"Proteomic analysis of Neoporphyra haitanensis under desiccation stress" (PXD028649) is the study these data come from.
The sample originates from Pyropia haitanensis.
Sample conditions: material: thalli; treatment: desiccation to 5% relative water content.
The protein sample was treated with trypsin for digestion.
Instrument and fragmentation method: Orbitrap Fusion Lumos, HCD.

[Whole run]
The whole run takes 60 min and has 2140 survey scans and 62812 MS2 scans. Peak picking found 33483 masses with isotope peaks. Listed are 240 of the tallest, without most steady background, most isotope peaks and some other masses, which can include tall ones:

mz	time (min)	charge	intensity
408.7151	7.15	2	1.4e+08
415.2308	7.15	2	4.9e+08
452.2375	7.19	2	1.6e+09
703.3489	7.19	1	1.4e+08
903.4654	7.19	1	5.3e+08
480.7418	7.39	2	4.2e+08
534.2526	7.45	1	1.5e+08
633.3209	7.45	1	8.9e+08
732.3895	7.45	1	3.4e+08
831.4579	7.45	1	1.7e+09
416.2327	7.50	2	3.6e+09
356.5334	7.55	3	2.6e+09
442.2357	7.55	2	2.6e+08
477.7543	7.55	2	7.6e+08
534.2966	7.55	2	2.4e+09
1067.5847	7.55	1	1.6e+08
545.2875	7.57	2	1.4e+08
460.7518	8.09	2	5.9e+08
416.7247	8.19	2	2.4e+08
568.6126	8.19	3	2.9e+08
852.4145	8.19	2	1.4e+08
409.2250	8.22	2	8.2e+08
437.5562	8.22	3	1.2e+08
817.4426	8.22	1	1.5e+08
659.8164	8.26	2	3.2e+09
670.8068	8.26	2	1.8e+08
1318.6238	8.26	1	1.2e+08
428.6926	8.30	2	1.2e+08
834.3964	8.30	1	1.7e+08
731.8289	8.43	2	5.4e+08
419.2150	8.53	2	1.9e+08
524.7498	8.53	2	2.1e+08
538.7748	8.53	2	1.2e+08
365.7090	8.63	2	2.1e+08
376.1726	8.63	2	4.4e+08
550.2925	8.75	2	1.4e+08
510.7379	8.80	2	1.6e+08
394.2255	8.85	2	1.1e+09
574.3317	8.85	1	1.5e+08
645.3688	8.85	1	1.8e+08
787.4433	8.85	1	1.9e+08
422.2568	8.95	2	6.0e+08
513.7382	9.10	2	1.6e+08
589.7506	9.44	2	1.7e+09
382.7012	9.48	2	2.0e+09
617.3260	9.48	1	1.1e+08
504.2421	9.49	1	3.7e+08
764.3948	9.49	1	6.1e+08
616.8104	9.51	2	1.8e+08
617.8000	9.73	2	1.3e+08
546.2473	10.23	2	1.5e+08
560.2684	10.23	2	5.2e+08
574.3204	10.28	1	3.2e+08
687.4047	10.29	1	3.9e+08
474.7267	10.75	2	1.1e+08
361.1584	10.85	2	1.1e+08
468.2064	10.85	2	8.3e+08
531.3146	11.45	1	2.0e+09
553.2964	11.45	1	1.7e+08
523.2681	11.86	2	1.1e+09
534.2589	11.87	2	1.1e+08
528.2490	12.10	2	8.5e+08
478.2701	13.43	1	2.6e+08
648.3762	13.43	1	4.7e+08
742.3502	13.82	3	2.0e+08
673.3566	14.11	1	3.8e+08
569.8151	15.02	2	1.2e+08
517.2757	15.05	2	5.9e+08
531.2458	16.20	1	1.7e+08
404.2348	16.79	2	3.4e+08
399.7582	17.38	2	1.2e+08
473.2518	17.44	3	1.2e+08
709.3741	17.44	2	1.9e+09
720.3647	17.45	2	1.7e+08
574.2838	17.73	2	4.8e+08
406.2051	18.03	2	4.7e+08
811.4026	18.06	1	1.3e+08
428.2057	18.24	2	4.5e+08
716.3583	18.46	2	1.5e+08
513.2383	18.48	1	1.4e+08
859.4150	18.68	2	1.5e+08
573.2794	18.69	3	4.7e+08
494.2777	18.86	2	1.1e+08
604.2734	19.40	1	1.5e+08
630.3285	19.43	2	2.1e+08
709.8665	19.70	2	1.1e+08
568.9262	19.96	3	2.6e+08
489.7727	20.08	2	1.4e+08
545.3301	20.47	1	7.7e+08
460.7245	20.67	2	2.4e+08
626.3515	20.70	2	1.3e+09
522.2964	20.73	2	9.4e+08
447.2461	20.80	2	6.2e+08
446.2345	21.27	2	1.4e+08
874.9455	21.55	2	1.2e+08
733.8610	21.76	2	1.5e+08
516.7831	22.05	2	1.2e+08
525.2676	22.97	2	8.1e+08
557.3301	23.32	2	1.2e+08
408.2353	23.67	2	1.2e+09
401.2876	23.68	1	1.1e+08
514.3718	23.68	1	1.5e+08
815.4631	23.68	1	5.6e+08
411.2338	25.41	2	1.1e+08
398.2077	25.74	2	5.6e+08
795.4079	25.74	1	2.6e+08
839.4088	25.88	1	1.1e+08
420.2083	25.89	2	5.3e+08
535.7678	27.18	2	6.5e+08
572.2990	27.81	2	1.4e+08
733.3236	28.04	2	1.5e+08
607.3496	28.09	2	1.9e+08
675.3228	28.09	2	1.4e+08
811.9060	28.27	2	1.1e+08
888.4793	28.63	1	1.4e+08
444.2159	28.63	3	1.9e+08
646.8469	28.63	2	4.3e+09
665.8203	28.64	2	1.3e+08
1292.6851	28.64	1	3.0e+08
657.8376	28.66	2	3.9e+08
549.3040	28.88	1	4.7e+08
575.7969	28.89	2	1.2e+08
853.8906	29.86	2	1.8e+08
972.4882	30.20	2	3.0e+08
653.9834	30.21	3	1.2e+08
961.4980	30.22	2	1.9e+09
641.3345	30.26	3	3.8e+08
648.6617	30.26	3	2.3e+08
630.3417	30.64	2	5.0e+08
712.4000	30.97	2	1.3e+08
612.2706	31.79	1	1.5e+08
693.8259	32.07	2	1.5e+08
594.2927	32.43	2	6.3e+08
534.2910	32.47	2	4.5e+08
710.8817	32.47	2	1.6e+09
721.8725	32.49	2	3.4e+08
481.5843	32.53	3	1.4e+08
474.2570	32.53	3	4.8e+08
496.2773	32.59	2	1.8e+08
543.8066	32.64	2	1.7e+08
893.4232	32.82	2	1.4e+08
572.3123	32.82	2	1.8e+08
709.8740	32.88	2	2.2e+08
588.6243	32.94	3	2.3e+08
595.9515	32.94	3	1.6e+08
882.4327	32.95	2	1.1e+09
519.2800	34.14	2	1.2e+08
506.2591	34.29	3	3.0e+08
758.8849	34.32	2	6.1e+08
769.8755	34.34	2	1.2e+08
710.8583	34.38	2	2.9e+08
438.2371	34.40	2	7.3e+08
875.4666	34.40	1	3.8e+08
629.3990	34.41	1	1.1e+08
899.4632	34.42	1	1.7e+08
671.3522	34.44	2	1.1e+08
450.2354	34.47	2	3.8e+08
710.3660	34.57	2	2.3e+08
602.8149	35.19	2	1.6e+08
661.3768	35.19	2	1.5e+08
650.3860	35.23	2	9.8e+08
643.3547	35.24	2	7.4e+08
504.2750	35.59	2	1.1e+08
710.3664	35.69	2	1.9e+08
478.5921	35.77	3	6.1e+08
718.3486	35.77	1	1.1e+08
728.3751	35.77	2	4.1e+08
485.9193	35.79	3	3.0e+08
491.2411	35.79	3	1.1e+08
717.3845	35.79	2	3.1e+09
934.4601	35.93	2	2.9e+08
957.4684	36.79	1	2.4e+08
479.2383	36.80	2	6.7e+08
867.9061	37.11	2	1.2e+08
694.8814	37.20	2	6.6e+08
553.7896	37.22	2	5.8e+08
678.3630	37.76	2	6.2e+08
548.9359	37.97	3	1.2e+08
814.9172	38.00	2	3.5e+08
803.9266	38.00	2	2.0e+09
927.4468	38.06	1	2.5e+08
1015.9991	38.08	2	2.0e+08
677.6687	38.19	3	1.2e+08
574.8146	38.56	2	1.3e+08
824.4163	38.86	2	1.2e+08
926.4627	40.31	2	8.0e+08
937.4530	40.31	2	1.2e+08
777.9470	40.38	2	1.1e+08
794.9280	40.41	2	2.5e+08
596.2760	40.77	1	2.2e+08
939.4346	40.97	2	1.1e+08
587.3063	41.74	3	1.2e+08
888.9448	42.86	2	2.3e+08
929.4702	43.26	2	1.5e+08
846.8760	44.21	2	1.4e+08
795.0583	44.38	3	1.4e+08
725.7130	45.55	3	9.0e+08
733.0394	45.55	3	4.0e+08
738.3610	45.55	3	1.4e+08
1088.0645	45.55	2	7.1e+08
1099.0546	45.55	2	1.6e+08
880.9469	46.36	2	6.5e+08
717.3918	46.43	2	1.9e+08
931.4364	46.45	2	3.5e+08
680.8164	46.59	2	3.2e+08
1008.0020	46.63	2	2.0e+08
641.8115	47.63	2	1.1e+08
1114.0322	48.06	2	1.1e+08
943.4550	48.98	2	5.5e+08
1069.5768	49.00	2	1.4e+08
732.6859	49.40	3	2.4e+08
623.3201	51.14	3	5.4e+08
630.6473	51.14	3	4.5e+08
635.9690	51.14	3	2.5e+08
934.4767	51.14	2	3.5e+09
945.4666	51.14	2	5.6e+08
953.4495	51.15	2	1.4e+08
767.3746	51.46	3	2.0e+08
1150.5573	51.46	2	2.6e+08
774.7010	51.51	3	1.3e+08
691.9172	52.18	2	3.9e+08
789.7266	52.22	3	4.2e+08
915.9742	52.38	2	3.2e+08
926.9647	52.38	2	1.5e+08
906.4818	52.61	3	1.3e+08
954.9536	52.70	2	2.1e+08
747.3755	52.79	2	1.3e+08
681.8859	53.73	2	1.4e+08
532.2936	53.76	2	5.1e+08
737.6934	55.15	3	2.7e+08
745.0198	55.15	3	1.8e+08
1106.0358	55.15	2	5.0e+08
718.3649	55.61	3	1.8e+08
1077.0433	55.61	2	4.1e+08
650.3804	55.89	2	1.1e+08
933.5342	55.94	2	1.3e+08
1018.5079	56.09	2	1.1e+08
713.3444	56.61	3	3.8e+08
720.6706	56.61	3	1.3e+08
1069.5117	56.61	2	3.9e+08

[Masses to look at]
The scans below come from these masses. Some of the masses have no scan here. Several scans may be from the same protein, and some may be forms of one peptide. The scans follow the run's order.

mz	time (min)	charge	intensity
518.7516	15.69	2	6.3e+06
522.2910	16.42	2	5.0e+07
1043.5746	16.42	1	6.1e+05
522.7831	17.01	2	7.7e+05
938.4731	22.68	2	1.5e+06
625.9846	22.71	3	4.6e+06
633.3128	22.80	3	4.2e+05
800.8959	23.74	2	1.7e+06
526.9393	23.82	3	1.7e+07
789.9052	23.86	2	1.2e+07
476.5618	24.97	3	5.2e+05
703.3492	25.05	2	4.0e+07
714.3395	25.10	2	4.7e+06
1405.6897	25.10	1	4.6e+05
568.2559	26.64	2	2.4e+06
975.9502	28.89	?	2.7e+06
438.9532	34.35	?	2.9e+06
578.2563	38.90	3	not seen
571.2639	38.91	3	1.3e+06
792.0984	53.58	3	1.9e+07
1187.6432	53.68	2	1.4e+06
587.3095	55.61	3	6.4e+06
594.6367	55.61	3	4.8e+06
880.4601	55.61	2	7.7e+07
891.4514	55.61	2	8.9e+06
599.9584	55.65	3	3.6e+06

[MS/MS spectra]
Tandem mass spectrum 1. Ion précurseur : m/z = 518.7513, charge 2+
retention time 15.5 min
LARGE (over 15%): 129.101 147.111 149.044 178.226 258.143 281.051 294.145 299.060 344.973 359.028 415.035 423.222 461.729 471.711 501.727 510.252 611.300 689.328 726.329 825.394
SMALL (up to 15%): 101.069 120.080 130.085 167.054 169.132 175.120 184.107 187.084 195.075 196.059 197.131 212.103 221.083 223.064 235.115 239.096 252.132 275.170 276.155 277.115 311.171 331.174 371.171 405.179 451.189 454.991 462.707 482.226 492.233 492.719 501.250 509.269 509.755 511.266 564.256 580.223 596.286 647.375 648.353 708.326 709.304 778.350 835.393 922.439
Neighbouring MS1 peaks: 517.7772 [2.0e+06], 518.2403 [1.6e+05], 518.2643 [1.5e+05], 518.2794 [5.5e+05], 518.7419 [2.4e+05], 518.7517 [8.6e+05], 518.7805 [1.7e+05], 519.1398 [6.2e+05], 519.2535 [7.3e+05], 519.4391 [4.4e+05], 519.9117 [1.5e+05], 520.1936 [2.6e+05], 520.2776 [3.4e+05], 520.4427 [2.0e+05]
Top candidate: NPVDTSFEK [99%]
Assigned peaks:
mz,ion
726.329,y6
825.394,y7
510.252,y4
461.729,y8^2+
611.300,y5
147.111,y1
294.145,b3-NH3
423.222,y3
129.101,y1-H2O
258.143,y2-H2O
130.085,y1-NH3
276.155,y2
708.326,y6-H2O
184.107,a2
120.080,Imm-F
212.103,b2
311.171,b3
922.439,y8
195.075,b2-NH3
709.304,y6-NH3

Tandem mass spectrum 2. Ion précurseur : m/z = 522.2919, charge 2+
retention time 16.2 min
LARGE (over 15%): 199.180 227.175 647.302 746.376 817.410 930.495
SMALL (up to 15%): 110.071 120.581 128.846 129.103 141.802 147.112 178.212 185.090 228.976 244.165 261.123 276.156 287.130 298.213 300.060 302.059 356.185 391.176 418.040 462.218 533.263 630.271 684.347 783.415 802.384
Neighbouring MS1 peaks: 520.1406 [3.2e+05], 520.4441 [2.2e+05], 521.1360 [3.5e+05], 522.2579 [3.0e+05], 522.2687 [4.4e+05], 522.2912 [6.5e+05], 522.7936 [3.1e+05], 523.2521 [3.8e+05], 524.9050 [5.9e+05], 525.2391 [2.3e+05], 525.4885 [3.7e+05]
Top candidate: ILAVNAADEK [99%]
Assigned peaks:
mz,ion
817.410,y8
199.180,a2
227.175,b2
746.376,y7
930.495,y9
647.302,y6
533.263,y5
298.213,b3
462.218,y4
391.176,y3
276.156,y2
147.112,y1
129.103,y1-H2O
630.271,y6-NH3

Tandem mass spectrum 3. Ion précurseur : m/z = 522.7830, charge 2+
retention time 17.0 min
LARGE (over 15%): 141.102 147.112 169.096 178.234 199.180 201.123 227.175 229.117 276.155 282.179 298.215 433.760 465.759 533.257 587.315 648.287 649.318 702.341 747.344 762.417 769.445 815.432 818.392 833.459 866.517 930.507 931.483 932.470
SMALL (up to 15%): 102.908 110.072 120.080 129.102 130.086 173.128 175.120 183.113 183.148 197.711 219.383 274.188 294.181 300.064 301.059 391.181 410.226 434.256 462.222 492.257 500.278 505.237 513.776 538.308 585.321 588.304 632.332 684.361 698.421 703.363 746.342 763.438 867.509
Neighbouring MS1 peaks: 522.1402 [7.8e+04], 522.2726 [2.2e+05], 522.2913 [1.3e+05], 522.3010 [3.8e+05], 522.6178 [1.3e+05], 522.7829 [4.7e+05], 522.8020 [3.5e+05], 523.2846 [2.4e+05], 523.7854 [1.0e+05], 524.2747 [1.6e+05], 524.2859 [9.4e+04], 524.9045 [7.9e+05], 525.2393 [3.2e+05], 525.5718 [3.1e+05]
Compared with scan 2, this peptide measures about 0.98 Da heavier. Recurring here: that scan's b2, b3, y1, y2, y3, y4 and y5. Shifted by that mass: that scan's y6 to 648.287, y7 to 747.344, y8 to 818.392, y9 to 931.483.
Top candidate: ILAVN(+0.98)AADEK [99%]
Assigned peaks:
mz,ion
818.392,y8
199.180,a2
648.287,y6
227.175,b2
747.344,y7
931.483,y9
533.257,y5
147.112,y1
276.155,y2
298.215,b3
391.181,y3
462.222,y4
129.102,y1-H2O
513.776,precursor-H2O^2+
130.086,y1-NH3

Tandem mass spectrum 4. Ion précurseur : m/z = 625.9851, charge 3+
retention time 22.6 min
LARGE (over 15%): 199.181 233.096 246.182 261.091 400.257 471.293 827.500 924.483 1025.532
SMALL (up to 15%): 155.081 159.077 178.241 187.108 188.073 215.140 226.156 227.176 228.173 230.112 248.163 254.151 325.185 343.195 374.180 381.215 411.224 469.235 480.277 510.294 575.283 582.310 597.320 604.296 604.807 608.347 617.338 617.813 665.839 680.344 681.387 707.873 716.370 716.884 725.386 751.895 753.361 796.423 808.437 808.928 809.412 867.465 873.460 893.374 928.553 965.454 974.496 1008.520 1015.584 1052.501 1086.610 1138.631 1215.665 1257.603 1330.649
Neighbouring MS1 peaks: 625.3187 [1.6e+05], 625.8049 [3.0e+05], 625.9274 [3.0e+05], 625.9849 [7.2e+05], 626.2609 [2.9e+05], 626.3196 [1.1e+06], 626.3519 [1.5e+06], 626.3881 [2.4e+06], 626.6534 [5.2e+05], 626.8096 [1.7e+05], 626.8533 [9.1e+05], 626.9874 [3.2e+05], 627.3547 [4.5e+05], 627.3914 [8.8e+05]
Top candidate: MEIATDEASTPIKQDVK [99%]
Assigned peaks:
mz,ion
261.091,b2
233.096,a2
827.500,y7
246.182,y2
751.895,y14^2+
1015.584,y9
716.370,y13^2+
1086.610,y10
808.437,y15^2+
928.553,y8
582.310,y16^3+
228.173,y2-H2O
374.180,b3
1215.665,y11
343.195,y3-H2O
665.839,y12^2+
Another precursor seems to contribute: LITGAAQSVYTK (2+, m/z 626.35): b2 227.176, y2 248.163, y3 411.224, y4 510.294, y6 725.386, y7 796.423, y8 867.465, y9 924.483, y10 1025.532

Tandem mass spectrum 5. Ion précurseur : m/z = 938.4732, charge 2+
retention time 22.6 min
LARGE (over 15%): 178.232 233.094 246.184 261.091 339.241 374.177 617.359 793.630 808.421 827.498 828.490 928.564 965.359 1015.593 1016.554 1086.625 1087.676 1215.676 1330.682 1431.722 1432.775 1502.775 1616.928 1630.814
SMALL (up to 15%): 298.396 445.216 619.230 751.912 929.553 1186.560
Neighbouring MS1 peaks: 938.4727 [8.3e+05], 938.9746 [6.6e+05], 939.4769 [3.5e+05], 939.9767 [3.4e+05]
Same neutral mass as scan 4, at another charge and at about the same time. Shared peaks include scan 4's b3, y2, y7, y8, y9, y10, y11 and y15^2+.
Top candidate: MEIATDEASTPIKQDVK [99%]
Assigned peaks:
mz,ion
261.091,b2
827.498,y7
1431.722,y13
374.177,b3
1015.593,y9
1330.682,y12
1502.775,y14
1215.676,y11
233.094,a2
928.564,y8
1086.625,y10
808.421,y15^2+
246.184,y2
339.241,int PIK
617.359,y5
445.216,b4

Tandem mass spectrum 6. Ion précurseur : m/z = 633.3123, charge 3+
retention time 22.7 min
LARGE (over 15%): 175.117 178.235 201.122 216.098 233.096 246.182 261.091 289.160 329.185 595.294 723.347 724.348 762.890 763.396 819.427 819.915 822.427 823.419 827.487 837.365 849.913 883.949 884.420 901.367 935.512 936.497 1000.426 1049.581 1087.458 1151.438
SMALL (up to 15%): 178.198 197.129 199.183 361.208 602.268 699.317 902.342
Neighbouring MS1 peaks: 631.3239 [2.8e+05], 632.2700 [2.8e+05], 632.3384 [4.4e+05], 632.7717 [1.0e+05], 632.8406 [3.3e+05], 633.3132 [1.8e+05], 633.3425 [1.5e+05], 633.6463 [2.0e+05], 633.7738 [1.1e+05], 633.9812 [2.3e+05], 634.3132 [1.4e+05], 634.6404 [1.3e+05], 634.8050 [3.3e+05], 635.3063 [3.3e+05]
Top candidate: MEIATDEASTPIKQDVK with a sodium ion in place of a proton (+21.982 Da) (unlocalised) [40%]
Assigned peaks:
mz,ion
261.091,b2
819.427,y15^2+
883.949,y16^2+
763.396,y14^2+ 13C
233.096,a2
762.890,y14^2+
246.182,y2
827.487,y7
361.208,y3

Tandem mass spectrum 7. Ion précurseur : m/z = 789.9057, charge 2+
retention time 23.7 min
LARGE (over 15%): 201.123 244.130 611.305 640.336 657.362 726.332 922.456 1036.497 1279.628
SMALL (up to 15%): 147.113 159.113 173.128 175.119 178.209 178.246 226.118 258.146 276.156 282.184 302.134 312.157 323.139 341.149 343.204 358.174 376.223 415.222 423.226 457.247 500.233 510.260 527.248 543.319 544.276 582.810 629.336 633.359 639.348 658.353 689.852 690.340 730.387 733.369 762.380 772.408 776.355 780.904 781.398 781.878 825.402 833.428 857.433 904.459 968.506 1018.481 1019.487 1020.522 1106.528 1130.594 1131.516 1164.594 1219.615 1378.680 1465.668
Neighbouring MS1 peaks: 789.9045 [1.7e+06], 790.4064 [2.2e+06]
Against scan 1, this peptide measures about 542.31 Da heavier. Shared peaks include that scan's y1, y2, y3, y4, y5, y6, y7 and y8.
Top candidate: ISVDKNPVDTSFEK [99%]
Assigned peaks:
mz,ion
922.456,y8
1036.497,y9
657.362,b6
611.305,y5
244.130,int DK
726.332,y6
1279.628,y11
201.123,b2
640.336,b6-NH3
733.369,y13^2+
1164.594,y10
1019.487,y9-NH3
510.260,y4
415.222,b4
258.146,y2-H2O
639.348,b6-H2O
147.113,y1
276.156,y2
423.226,y3
282.184,b3-H2O
173.128,a2
689.852,y12^2+
1378.680,y12
302.134,int SVD
312.157,int PVD
825.402,y7
781.398,precursor-NH3^2+
1018.481,y9-H2O
582.810,y10^2+
780.904,precursor-H2O^2+
358.174,int DKN
968.506,b9
543.319,b5

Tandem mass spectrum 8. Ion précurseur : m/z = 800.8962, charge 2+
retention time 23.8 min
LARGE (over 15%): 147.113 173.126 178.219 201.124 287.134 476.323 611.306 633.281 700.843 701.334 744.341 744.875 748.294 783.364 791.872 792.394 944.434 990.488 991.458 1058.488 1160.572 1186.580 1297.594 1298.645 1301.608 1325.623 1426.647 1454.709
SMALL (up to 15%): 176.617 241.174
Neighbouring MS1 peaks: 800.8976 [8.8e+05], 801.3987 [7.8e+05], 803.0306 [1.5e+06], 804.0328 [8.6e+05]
Relative to scan 7, this peptide measures about 21.98 Da heavier. Shared peaks include scan 7's b2, y1 and y5. Moved by the same mass: scan 7's b9 to 990.488, y8 to 944.434, y9 to 1058.488, y10 to 1186.580, y11 to 1301.608.
Top candidate: ISVDKNPVDTSFEK, carrying a sodium ion in place of a proton (+21.982 Da) at an undetermined site [90%]
Assigned peaks:
mz,ion
944.434,y8
1058.488,y9
744.341,y13^2+
1325.623,b12
990.488,b9
792.394,precursor-NH3^2+
147.113,y1
1186.580,y10
201.124,b2
611.306,y5
1301.608,y11
700.843,y12^2+
1160.572,b11-H2O
173.126,a2

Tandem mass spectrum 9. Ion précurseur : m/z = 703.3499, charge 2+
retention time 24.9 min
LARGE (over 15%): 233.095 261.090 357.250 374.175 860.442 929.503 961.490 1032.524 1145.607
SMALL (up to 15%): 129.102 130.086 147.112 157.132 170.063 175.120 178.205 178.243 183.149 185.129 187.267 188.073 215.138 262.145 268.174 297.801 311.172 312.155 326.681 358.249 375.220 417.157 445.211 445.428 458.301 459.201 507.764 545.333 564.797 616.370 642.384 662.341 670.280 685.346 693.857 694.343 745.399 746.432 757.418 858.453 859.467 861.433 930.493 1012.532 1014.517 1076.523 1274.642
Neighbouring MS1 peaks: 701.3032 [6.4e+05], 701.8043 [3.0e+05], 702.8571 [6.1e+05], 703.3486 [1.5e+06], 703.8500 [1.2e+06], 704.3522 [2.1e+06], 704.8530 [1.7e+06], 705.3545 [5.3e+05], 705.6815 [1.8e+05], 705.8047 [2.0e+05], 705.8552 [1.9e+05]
Relative to scan 5, the neutral mass is about 470.25 Da lighter. The peaks in common include that scan's b2, b3 and b4. Moved by the same mass: that scan's y5 to 147.112 (y1 here), y7 to 357.250 (y3 here), y9 to 545.333 (y5 here), y10 to 616.370 (y6 here), y12 to 860.442 (y8 here).
Top candidate: MEIATDEASTPIK [99%]
Assigned peaks:
mz,ion
261.090,b2
1032.524,y10
961.490,y9
233.095,a2
357.250,y3
1145.607,y11
860.442,y8
374.175,b3
745.399,y7
1014.517,y10-H2O
616.370,y6
147.112,y1
1274.642,y12
694.343,precursor-H2O^2+
458.301,y4
545.333,y5
445.211,b4
507.764,y10-H2O^2+
157.132,int IA-CO
129.102,y1-H2O
130.086,y1-NH3
185.129,int IA
564.797,y11-NH3^2+

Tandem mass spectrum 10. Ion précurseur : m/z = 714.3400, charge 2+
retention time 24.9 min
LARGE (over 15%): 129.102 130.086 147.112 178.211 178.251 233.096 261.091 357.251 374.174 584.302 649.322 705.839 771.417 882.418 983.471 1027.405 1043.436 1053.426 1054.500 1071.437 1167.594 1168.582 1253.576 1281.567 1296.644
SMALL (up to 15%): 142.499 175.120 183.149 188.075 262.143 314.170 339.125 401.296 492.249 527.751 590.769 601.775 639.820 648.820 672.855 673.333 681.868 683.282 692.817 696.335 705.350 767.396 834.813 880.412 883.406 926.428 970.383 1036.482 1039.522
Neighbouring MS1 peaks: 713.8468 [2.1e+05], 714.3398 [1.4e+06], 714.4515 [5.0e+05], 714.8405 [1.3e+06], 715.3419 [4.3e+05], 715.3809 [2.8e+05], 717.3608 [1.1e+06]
Relative to scan 9, the neutral mass is about 21.98 Da heavier. Shared peaks include that scan's b2, b3, y1 and y3. Moved by the same mass: that scan's y7 to 767.396, y8 to 882.418, y9 to 983.471, y10 to 1054.500, y11 to 1167.594.
Top candidate: MEIATDEASTPIK + a sodium ion in place of a proton (+21.982 Da) (site open) [90%]
Assigned peaks:
mz,ion
261.091,b2
1054.500,y10
1167.594,y11
1071.437,b10
983.471,y9
233.096,a2
584.302,y11^2+
1253.576,a12
147.112,y1
357.251,y3
1281.567,b12
1043.436,a10
374.174,b3
1053.426,b10-H2O
1296.644,y12
649.322,y12^2+ 13C
129.102,y1-H2O
882.418,y8
130.086,y1-NH3
648.820,y12^2+
1036.482,y10-H2O
767.396,y7
314.170,int EIA
527.751,y10^2+
970.383,b9
639.820,y12-H2O^2+

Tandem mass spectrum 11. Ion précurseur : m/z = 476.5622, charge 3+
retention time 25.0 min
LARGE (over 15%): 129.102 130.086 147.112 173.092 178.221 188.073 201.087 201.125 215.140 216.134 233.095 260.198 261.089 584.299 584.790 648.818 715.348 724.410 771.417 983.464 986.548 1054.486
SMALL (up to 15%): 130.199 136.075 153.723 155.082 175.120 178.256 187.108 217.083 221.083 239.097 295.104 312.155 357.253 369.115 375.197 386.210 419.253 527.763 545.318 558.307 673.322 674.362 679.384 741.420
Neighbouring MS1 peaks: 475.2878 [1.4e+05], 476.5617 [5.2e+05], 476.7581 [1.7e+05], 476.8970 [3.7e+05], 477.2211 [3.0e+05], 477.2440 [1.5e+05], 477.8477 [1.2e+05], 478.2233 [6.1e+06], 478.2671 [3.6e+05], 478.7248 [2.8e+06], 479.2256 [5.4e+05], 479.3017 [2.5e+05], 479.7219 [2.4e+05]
The same neutral mass as scan 10, at another charge and at about the same time. A modification may sit on another residue here, which would move the fragments between the two sites. Recurring here: scan 10's b2, y1, y3, y9, y10, y10^2+, y11^2+ and y12^2+.
Top candidate: MEIATDEASTPIK + a sodium ion in place of a proton (+21.982 Da) (site open) [90%]
Assigned peaks:
mz,ion
129.102,y1-H2O
147.112,y1
233.095,a2
261.089,b2
584.299,y11^2+
130.086,y1-NH3
983.464,y9
648.818,y12^2+
1054.486,y10
260.198,y2
357.253,y3
527.763,y10^2+

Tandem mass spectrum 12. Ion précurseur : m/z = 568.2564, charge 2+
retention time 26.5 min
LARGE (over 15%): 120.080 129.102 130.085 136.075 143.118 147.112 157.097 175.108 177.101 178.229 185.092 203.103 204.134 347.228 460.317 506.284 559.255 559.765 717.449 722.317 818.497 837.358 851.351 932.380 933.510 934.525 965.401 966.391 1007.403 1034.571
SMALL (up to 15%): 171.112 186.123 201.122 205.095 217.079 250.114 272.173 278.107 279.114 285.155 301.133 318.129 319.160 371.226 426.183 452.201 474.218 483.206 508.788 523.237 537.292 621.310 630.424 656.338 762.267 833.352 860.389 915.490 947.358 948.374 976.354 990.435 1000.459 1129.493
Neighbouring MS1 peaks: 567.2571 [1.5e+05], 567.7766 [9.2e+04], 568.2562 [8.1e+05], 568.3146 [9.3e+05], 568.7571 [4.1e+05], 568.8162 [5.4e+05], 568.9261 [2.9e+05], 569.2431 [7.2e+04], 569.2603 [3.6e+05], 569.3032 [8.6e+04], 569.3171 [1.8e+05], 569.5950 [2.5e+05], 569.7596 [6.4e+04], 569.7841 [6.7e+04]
Top candidate: GLNEYAFDGK and a sodium ion in place of a proton (+21.982 Da), position not fixed by the fragments [90%]
Assigned peaks:
mz,ion
932.380,b8
965.401,y8
143.118,a2
130.085,y1-NH3
204.134,y2
120.080,Imm-F
559.255,y5
129.102,y1-H2O
147.112,y1
722.317,y6
851.351,y7
136.075,Imm-Y
171.112,b2
483.206,y8^2+
426.183,y7^2+
948.374,y8-NH3
285.155,b3
186.123,y2-H2O
833.352,y7-H2O

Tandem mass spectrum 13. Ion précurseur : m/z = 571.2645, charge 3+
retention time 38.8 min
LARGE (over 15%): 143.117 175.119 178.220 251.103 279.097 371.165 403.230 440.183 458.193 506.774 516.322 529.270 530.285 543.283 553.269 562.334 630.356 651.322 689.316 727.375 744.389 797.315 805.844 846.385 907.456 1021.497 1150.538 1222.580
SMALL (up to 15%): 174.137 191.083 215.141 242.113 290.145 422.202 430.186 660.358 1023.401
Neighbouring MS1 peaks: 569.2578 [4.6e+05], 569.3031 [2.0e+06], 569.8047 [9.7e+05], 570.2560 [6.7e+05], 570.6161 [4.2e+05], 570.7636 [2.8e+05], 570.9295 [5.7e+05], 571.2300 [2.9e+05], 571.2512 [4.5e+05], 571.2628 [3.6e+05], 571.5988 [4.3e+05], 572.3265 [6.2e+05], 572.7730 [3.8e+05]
Top candidate: DYNPAENYNNLLDR via the M+1 peak [99%]
Assigned peaks:
mz,ion
251.103,a2
403.230,y3
175.119,y1
744.389,y6
630.356,y5
279.097,b2
1150.538,y9
907.456,y7
1021.497,y8
516.322,y4
727.375,y6-NH3
651.322,y11-NH3^2+
290.145,y2

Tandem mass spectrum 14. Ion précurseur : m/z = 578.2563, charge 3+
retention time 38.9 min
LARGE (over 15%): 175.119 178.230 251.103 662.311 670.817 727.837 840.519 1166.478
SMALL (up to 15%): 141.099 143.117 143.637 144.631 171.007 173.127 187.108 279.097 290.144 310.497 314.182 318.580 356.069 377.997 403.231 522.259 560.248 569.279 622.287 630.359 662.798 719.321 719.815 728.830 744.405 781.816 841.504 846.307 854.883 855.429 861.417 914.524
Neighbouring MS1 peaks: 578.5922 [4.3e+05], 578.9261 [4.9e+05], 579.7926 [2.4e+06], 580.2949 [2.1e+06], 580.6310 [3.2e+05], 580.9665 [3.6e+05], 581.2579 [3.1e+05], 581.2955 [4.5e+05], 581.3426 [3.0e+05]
Top candidate: DYNPAENYNNLLDR plus a sodium ion in place of a proton (+21.982 Da), site not determined [90%]
Assigned peaks:
mz,ion
670.817,y11^2+
251.103,a2
727.837,y12^2+
175.119,y1
662.311,y11-NH3^2+
630.359,y5
279.097,b2
744.405,y6
719.321,y12-NH3^2+
622.287,y10^2+
290.144,y2
403.231,y3

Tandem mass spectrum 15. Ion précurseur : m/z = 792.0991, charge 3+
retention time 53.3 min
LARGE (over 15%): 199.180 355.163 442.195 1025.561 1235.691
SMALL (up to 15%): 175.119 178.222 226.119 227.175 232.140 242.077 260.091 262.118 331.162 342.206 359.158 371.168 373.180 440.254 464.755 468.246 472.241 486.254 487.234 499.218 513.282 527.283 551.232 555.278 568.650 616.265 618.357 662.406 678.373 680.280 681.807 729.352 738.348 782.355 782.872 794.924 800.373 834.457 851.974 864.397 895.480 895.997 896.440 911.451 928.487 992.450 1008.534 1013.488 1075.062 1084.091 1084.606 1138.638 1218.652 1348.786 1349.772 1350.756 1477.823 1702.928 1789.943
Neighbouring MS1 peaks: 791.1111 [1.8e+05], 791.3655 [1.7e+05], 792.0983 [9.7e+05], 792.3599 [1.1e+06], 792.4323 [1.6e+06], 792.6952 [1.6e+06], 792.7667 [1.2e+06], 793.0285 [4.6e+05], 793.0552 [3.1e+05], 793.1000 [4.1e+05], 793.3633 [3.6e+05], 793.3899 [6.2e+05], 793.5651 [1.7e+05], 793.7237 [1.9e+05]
Top candidate: LLDSGVSPQEIPLPHEFLINR [99%]
Assigned peaks:
mz,ion
1235.691,y10
1025.561,y8
355.163,int PQE
199.180,a2
442.195,int SPQE
851.974,y14^2+
513.282,y8^2+
468.246,b5-H2O
1348.786,y11
226.119,int PQ
227.175,b2
1477.823,y12
895.480,y15^2+
342.206,b3
618.357,y10^2+
662.406,y5
1138.638,y9
1702.928,y14
359.158,int DSGV
331.162,int SGVS
242.077,int DSG-H2O
1218.652,b12-H2O
1008.534,y8-NH3
464.755,y7^2+
928.487,y7
175.119,y1
1789.943,y15
486.254,b5
260.091,int DSG
794.924,y13-NH3^2+

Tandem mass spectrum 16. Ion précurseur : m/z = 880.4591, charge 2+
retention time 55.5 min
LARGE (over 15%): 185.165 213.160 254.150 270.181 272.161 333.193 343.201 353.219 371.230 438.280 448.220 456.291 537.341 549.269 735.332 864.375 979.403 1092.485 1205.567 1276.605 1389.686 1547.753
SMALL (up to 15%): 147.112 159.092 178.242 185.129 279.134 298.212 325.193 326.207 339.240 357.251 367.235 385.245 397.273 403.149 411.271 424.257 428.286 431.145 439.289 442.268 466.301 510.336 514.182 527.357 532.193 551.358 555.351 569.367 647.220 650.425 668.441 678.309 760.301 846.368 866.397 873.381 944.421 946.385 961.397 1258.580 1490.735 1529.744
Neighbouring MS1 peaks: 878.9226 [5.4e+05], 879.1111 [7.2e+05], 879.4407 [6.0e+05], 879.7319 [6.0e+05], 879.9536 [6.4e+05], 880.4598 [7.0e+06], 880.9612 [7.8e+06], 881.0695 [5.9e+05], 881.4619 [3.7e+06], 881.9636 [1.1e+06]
Top candidate: VLGTLALLDEGETDWK [99%]
Assigned peaks:
mz,ion
1092.485,y9
1276.605,y11
979.403,y8
1205.567,y10
185.165,a2
333.193,y2
864.375,y7
254.150,int LGT-H2O
735.332,y6
213.160,b2
1547.753,y14
549.269,y4
1389.686,y12
353.219,b4-H2O
537.341,b6-H2O
371.230,b4
272.161,int LGT
270.181,b3
448.220,y3
846.368,y7-H2O
555.351,b6
466.301,b5-H2O
678.309,y5
147.112,y1
650.425,b7-H2O
385.245,int LGTL
185.129,int LA
961.397,y8-H2O
298.212,int LAL
1529.744,y14-H2O
527.357,a6
1258.580,y11-H2O
159.092,Imm-W
1490.735,y13
403.149,int GETD
668.441,b7

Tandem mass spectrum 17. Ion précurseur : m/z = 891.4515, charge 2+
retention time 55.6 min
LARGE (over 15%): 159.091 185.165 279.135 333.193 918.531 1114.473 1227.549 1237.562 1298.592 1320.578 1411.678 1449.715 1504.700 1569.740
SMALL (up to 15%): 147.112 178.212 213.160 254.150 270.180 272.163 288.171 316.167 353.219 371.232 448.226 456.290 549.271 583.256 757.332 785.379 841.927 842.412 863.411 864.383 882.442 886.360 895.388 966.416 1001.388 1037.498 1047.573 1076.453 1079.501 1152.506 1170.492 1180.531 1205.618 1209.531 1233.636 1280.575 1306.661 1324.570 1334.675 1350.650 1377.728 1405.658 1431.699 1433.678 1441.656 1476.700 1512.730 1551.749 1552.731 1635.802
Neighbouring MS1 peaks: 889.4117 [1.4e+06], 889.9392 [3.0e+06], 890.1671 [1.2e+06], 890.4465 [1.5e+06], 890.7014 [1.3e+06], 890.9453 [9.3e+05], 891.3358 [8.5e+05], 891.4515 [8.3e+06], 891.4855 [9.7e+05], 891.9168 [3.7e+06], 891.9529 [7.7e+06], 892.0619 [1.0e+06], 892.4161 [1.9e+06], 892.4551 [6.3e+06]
Relative to scan 16, the neutral mass is about 21.98 Da heavier. Recurring here: that scan's b2, b3, b4, y1, y2, y3, y4 and y7. Moved by the same mass: scan 16's y8 to 1001.388, y9 to 1114.473, y10 to 1227.549, y11 to 1298.592, y12 to 1411.678.
Top candidate: VLGTLALLDEGETDWK and a sodium ion in place of a proton (+21.982 Da), position not fixed by the fragments [90%]
Assigned peaks:
mz,ion
1449.715,b14
333.193,y2
1298.592,y11
1569.740,y14
185.165,a2
1227.549,y10
1114.473,y9
1411.678,y12
159.091,Imm-W
918.531,b9
213.160,b2
147.112,y1
785.379,y14^2+
1001.388,y8
1233.636,b12
882.442,precursor-H2O^2+
841.927,y15^2+
1635.802,b15
1551.749,y14-H2O
353.219,b4-H2O
270.180,b3
371.232,b4
254.150,int LGT-H2O
1280.575,y11-H2O
1512.730,y13
1431.699,b14-H2O
316.167,y2-NH3
1552.731,y14-NH3
549.271,y4
864.383,y7
1334.675,b13
448.226,y3
272.163,int LGT
1047.573,b10
1209.531,y10-H2O

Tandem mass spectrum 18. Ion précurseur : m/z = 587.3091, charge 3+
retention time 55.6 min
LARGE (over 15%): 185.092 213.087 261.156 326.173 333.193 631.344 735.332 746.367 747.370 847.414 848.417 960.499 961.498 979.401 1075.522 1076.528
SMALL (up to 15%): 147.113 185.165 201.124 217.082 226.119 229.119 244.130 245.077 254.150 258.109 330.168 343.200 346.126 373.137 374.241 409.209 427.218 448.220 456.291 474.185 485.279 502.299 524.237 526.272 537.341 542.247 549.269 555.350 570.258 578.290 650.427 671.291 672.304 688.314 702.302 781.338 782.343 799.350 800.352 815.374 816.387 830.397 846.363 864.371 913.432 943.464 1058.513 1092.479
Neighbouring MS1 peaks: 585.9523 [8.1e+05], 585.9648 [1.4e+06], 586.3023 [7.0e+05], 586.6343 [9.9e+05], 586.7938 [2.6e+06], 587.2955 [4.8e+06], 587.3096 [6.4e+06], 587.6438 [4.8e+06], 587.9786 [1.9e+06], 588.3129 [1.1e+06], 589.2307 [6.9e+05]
The same neutral mass as scan 16, at another charge and at about the same time. Recurring here: that scan's y1, y2, y3, y4, y6, y7, y8 and y9.
Top candidate: VLGTLALLDEGETDWK [90%]
Assigned peaks:
mz,ion
979.401,y8
735.332,y6
333.193,y2
147.113,y1
864.371,y7
537.341,b6-H2O
185.165,a2
549.269,y4
555.350,b6
1092.479,y9
448.220,y3
650.427,b7-H2O
846.363,y7-H2O

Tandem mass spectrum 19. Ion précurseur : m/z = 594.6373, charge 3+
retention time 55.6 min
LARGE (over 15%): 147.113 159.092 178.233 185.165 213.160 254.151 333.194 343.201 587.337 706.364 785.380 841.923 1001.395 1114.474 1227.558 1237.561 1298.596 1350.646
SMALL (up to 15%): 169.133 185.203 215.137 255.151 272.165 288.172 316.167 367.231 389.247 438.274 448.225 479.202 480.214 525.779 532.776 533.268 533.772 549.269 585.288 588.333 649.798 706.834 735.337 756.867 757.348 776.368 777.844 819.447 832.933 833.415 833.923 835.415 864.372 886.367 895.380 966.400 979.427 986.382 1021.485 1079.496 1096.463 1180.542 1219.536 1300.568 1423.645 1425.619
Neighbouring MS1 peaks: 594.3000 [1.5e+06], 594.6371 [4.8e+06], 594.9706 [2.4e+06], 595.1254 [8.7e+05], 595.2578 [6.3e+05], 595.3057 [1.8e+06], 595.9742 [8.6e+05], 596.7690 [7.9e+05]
Same neutral mass as scan 17, at another charge and at about the same time. A modification may sit on another residue here, which would move the fragments between the two sites. Shared peaks include scan 17's y3, y4, y8, y9, y10, y11, y14^2+ and y15^2+.
Top candidate: VLGTLALLDEGETDWK, carrying a sodium ion in place of a proton (+21.982 Da) at an undetermined site [90%]
Assigned peaks:
mz,ion
185.165,a2
785.380,y14^2+
333.194,y2
841.923,y15^2+
1114.474,y9
213.160,b2
1227.558,y10
1298.596,y11
159.092,Imm-W
1001.395,y8
147.113,y1
343.201,int GTLA
549.269,y4
776.368,y14-H2O^2+
316.167,y2-NH3
649.798,y11^2+
735.337,y6
886.367,y7
448.225,y3
833.923,y15-NH3^2+ 13C
833.415,y15-NH3^2+
756.867,y13^2+
1096.463,y9-H2O

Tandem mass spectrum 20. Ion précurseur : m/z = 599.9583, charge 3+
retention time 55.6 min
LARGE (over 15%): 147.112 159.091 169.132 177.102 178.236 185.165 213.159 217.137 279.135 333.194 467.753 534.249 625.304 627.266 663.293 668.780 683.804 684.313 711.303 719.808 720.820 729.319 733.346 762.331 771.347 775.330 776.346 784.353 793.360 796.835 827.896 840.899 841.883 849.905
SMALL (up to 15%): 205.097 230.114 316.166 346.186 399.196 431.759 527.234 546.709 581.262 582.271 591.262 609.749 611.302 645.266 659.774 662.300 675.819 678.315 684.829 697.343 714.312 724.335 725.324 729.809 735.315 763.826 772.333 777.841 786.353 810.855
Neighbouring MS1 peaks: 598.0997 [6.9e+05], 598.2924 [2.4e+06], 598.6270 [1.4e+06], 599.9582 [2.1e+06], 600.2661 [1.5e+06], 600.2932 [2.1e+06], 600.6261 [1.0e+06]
Top candidate: no peptide assigned

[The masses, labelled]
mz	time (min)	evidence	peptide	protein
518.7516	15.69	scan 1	NPVDTSFEK	psaA
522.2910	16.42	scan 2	ILAVNAADEK	Uncharacterized protein (A0ACC3CIR9)
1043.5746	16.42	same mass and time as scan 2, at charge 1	ILAVNAADEK	Uncharacterized protein (A0ACC3CIR9)
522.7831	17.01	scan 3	ILAVN(+0.98)AADEK	Uncharacterized protein (A0ACC3CIR9)
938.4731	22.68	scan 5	MEIATDEASTPIKQDVK	Uncharacterized protein (A0ACC3CIR9)
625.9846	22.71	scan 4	MEIATDEASTPIKQDVK	Uncharacterized protein (A0ACC3CIR9)
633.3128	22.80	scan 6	MEIATDEASTPIKQDVK and a sodium ion in place of a proton (+21.982 Da), position not fixed by the fragments (only a guess)	Uncharacterized protein (A0ACC3CIR9), if the peptide is right
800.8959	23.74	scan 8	ISVDKNPVDTSFEK, carrying a sodium ion in place of a proton (+21.982 Da) at an undetermined site	psaA
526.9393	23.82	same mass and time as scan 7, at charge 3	ISVDKNPVDTSFEK	psaA
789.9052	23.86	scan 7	ISVDKNPVDTSFEK	psaA
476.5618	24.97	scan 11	MEIATDEASTPIK with a sodium ion in place of a proton (+21.982 Da) (unlocalised)	Uncharacterized protein (A0ACC3CIR9)
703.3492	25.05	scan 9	MEIATDEASTPIK	Uncharacterized protein (A0ACC3CIR9)
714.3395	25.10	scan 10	MEIATDEASTPIK, carrying a sodium ion in place of a proton (+21.982 Da) at an undetermined site	Uncharacterized protein (A0ACC3CIR9)
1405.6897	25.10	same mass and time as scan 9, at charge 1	MEIATDEASTPIK	Uncharacterized protein (A0ACC3CIR9)
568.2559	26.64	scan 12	GLNEYAFDGK, carrying a sodium ion in place of a proton (+21.982 Da) at an undetermined site	Uncharacterized protein (A0ACC3CIR9)
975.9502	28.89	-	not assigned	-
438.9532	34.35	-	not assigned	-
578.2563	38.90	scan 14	DYNPAENYNNLLDR + a sodium ion in place of a proton (+21.982 Da) (site open)	a variant or close relative of psaA
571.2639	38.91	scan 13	DYNPAENYNNLLDR via the M+1 peak	a variant or close relative of psaA
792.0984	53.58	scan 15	LLDSGVSPQEIPLPHEFLINR	psaA
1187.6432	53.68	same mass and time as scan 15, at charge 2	LLDSGVSPQEIPLPHEFLINR	psaA
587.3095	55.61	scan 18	VLGTLALLDEGETDWK	Uncharacterized protein (A0ACC3CIR9)
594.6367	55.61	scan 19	VLGTLALLDEGETDWK and a sodium ion in place of a proton (+21.982 Da), position not fixed by the fragments	Uncharacterized protein (A0ACC3CIR9)
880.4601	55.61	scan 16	VLGTLALLDEGETDWK	Uncharacterized protein (A0ACC3CIR9)
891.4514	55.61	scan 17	VLGTLALLDEGETDWK, carrying a sodium ion in place of a proton (+21.982 Da) at an undetermined site	Uncharacterized protein (A0ACC3CIR9)
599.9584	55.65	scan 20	not assigned	-

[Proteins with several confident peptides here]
- Scans 1, 7, 8, 13, 14 and 15: 4 peptides of Photosystem I P700 chlorophyll a apoprotein A1 (psaA, Q1XDK4, Pyropia yezoensis) or of its close relatives.
- Scans 2, 3, 4, 5, 9, 10, 11, 12, 16, 17, 18 and 19: 5 peptides of Uncharacterized protein (I4F81_012472, A0ACC3CIR9, Pyropia yezoensis). These scans cover residues 128-144, 206-231 and 266-275 of its 310 residues. Scan 6 may belong here too.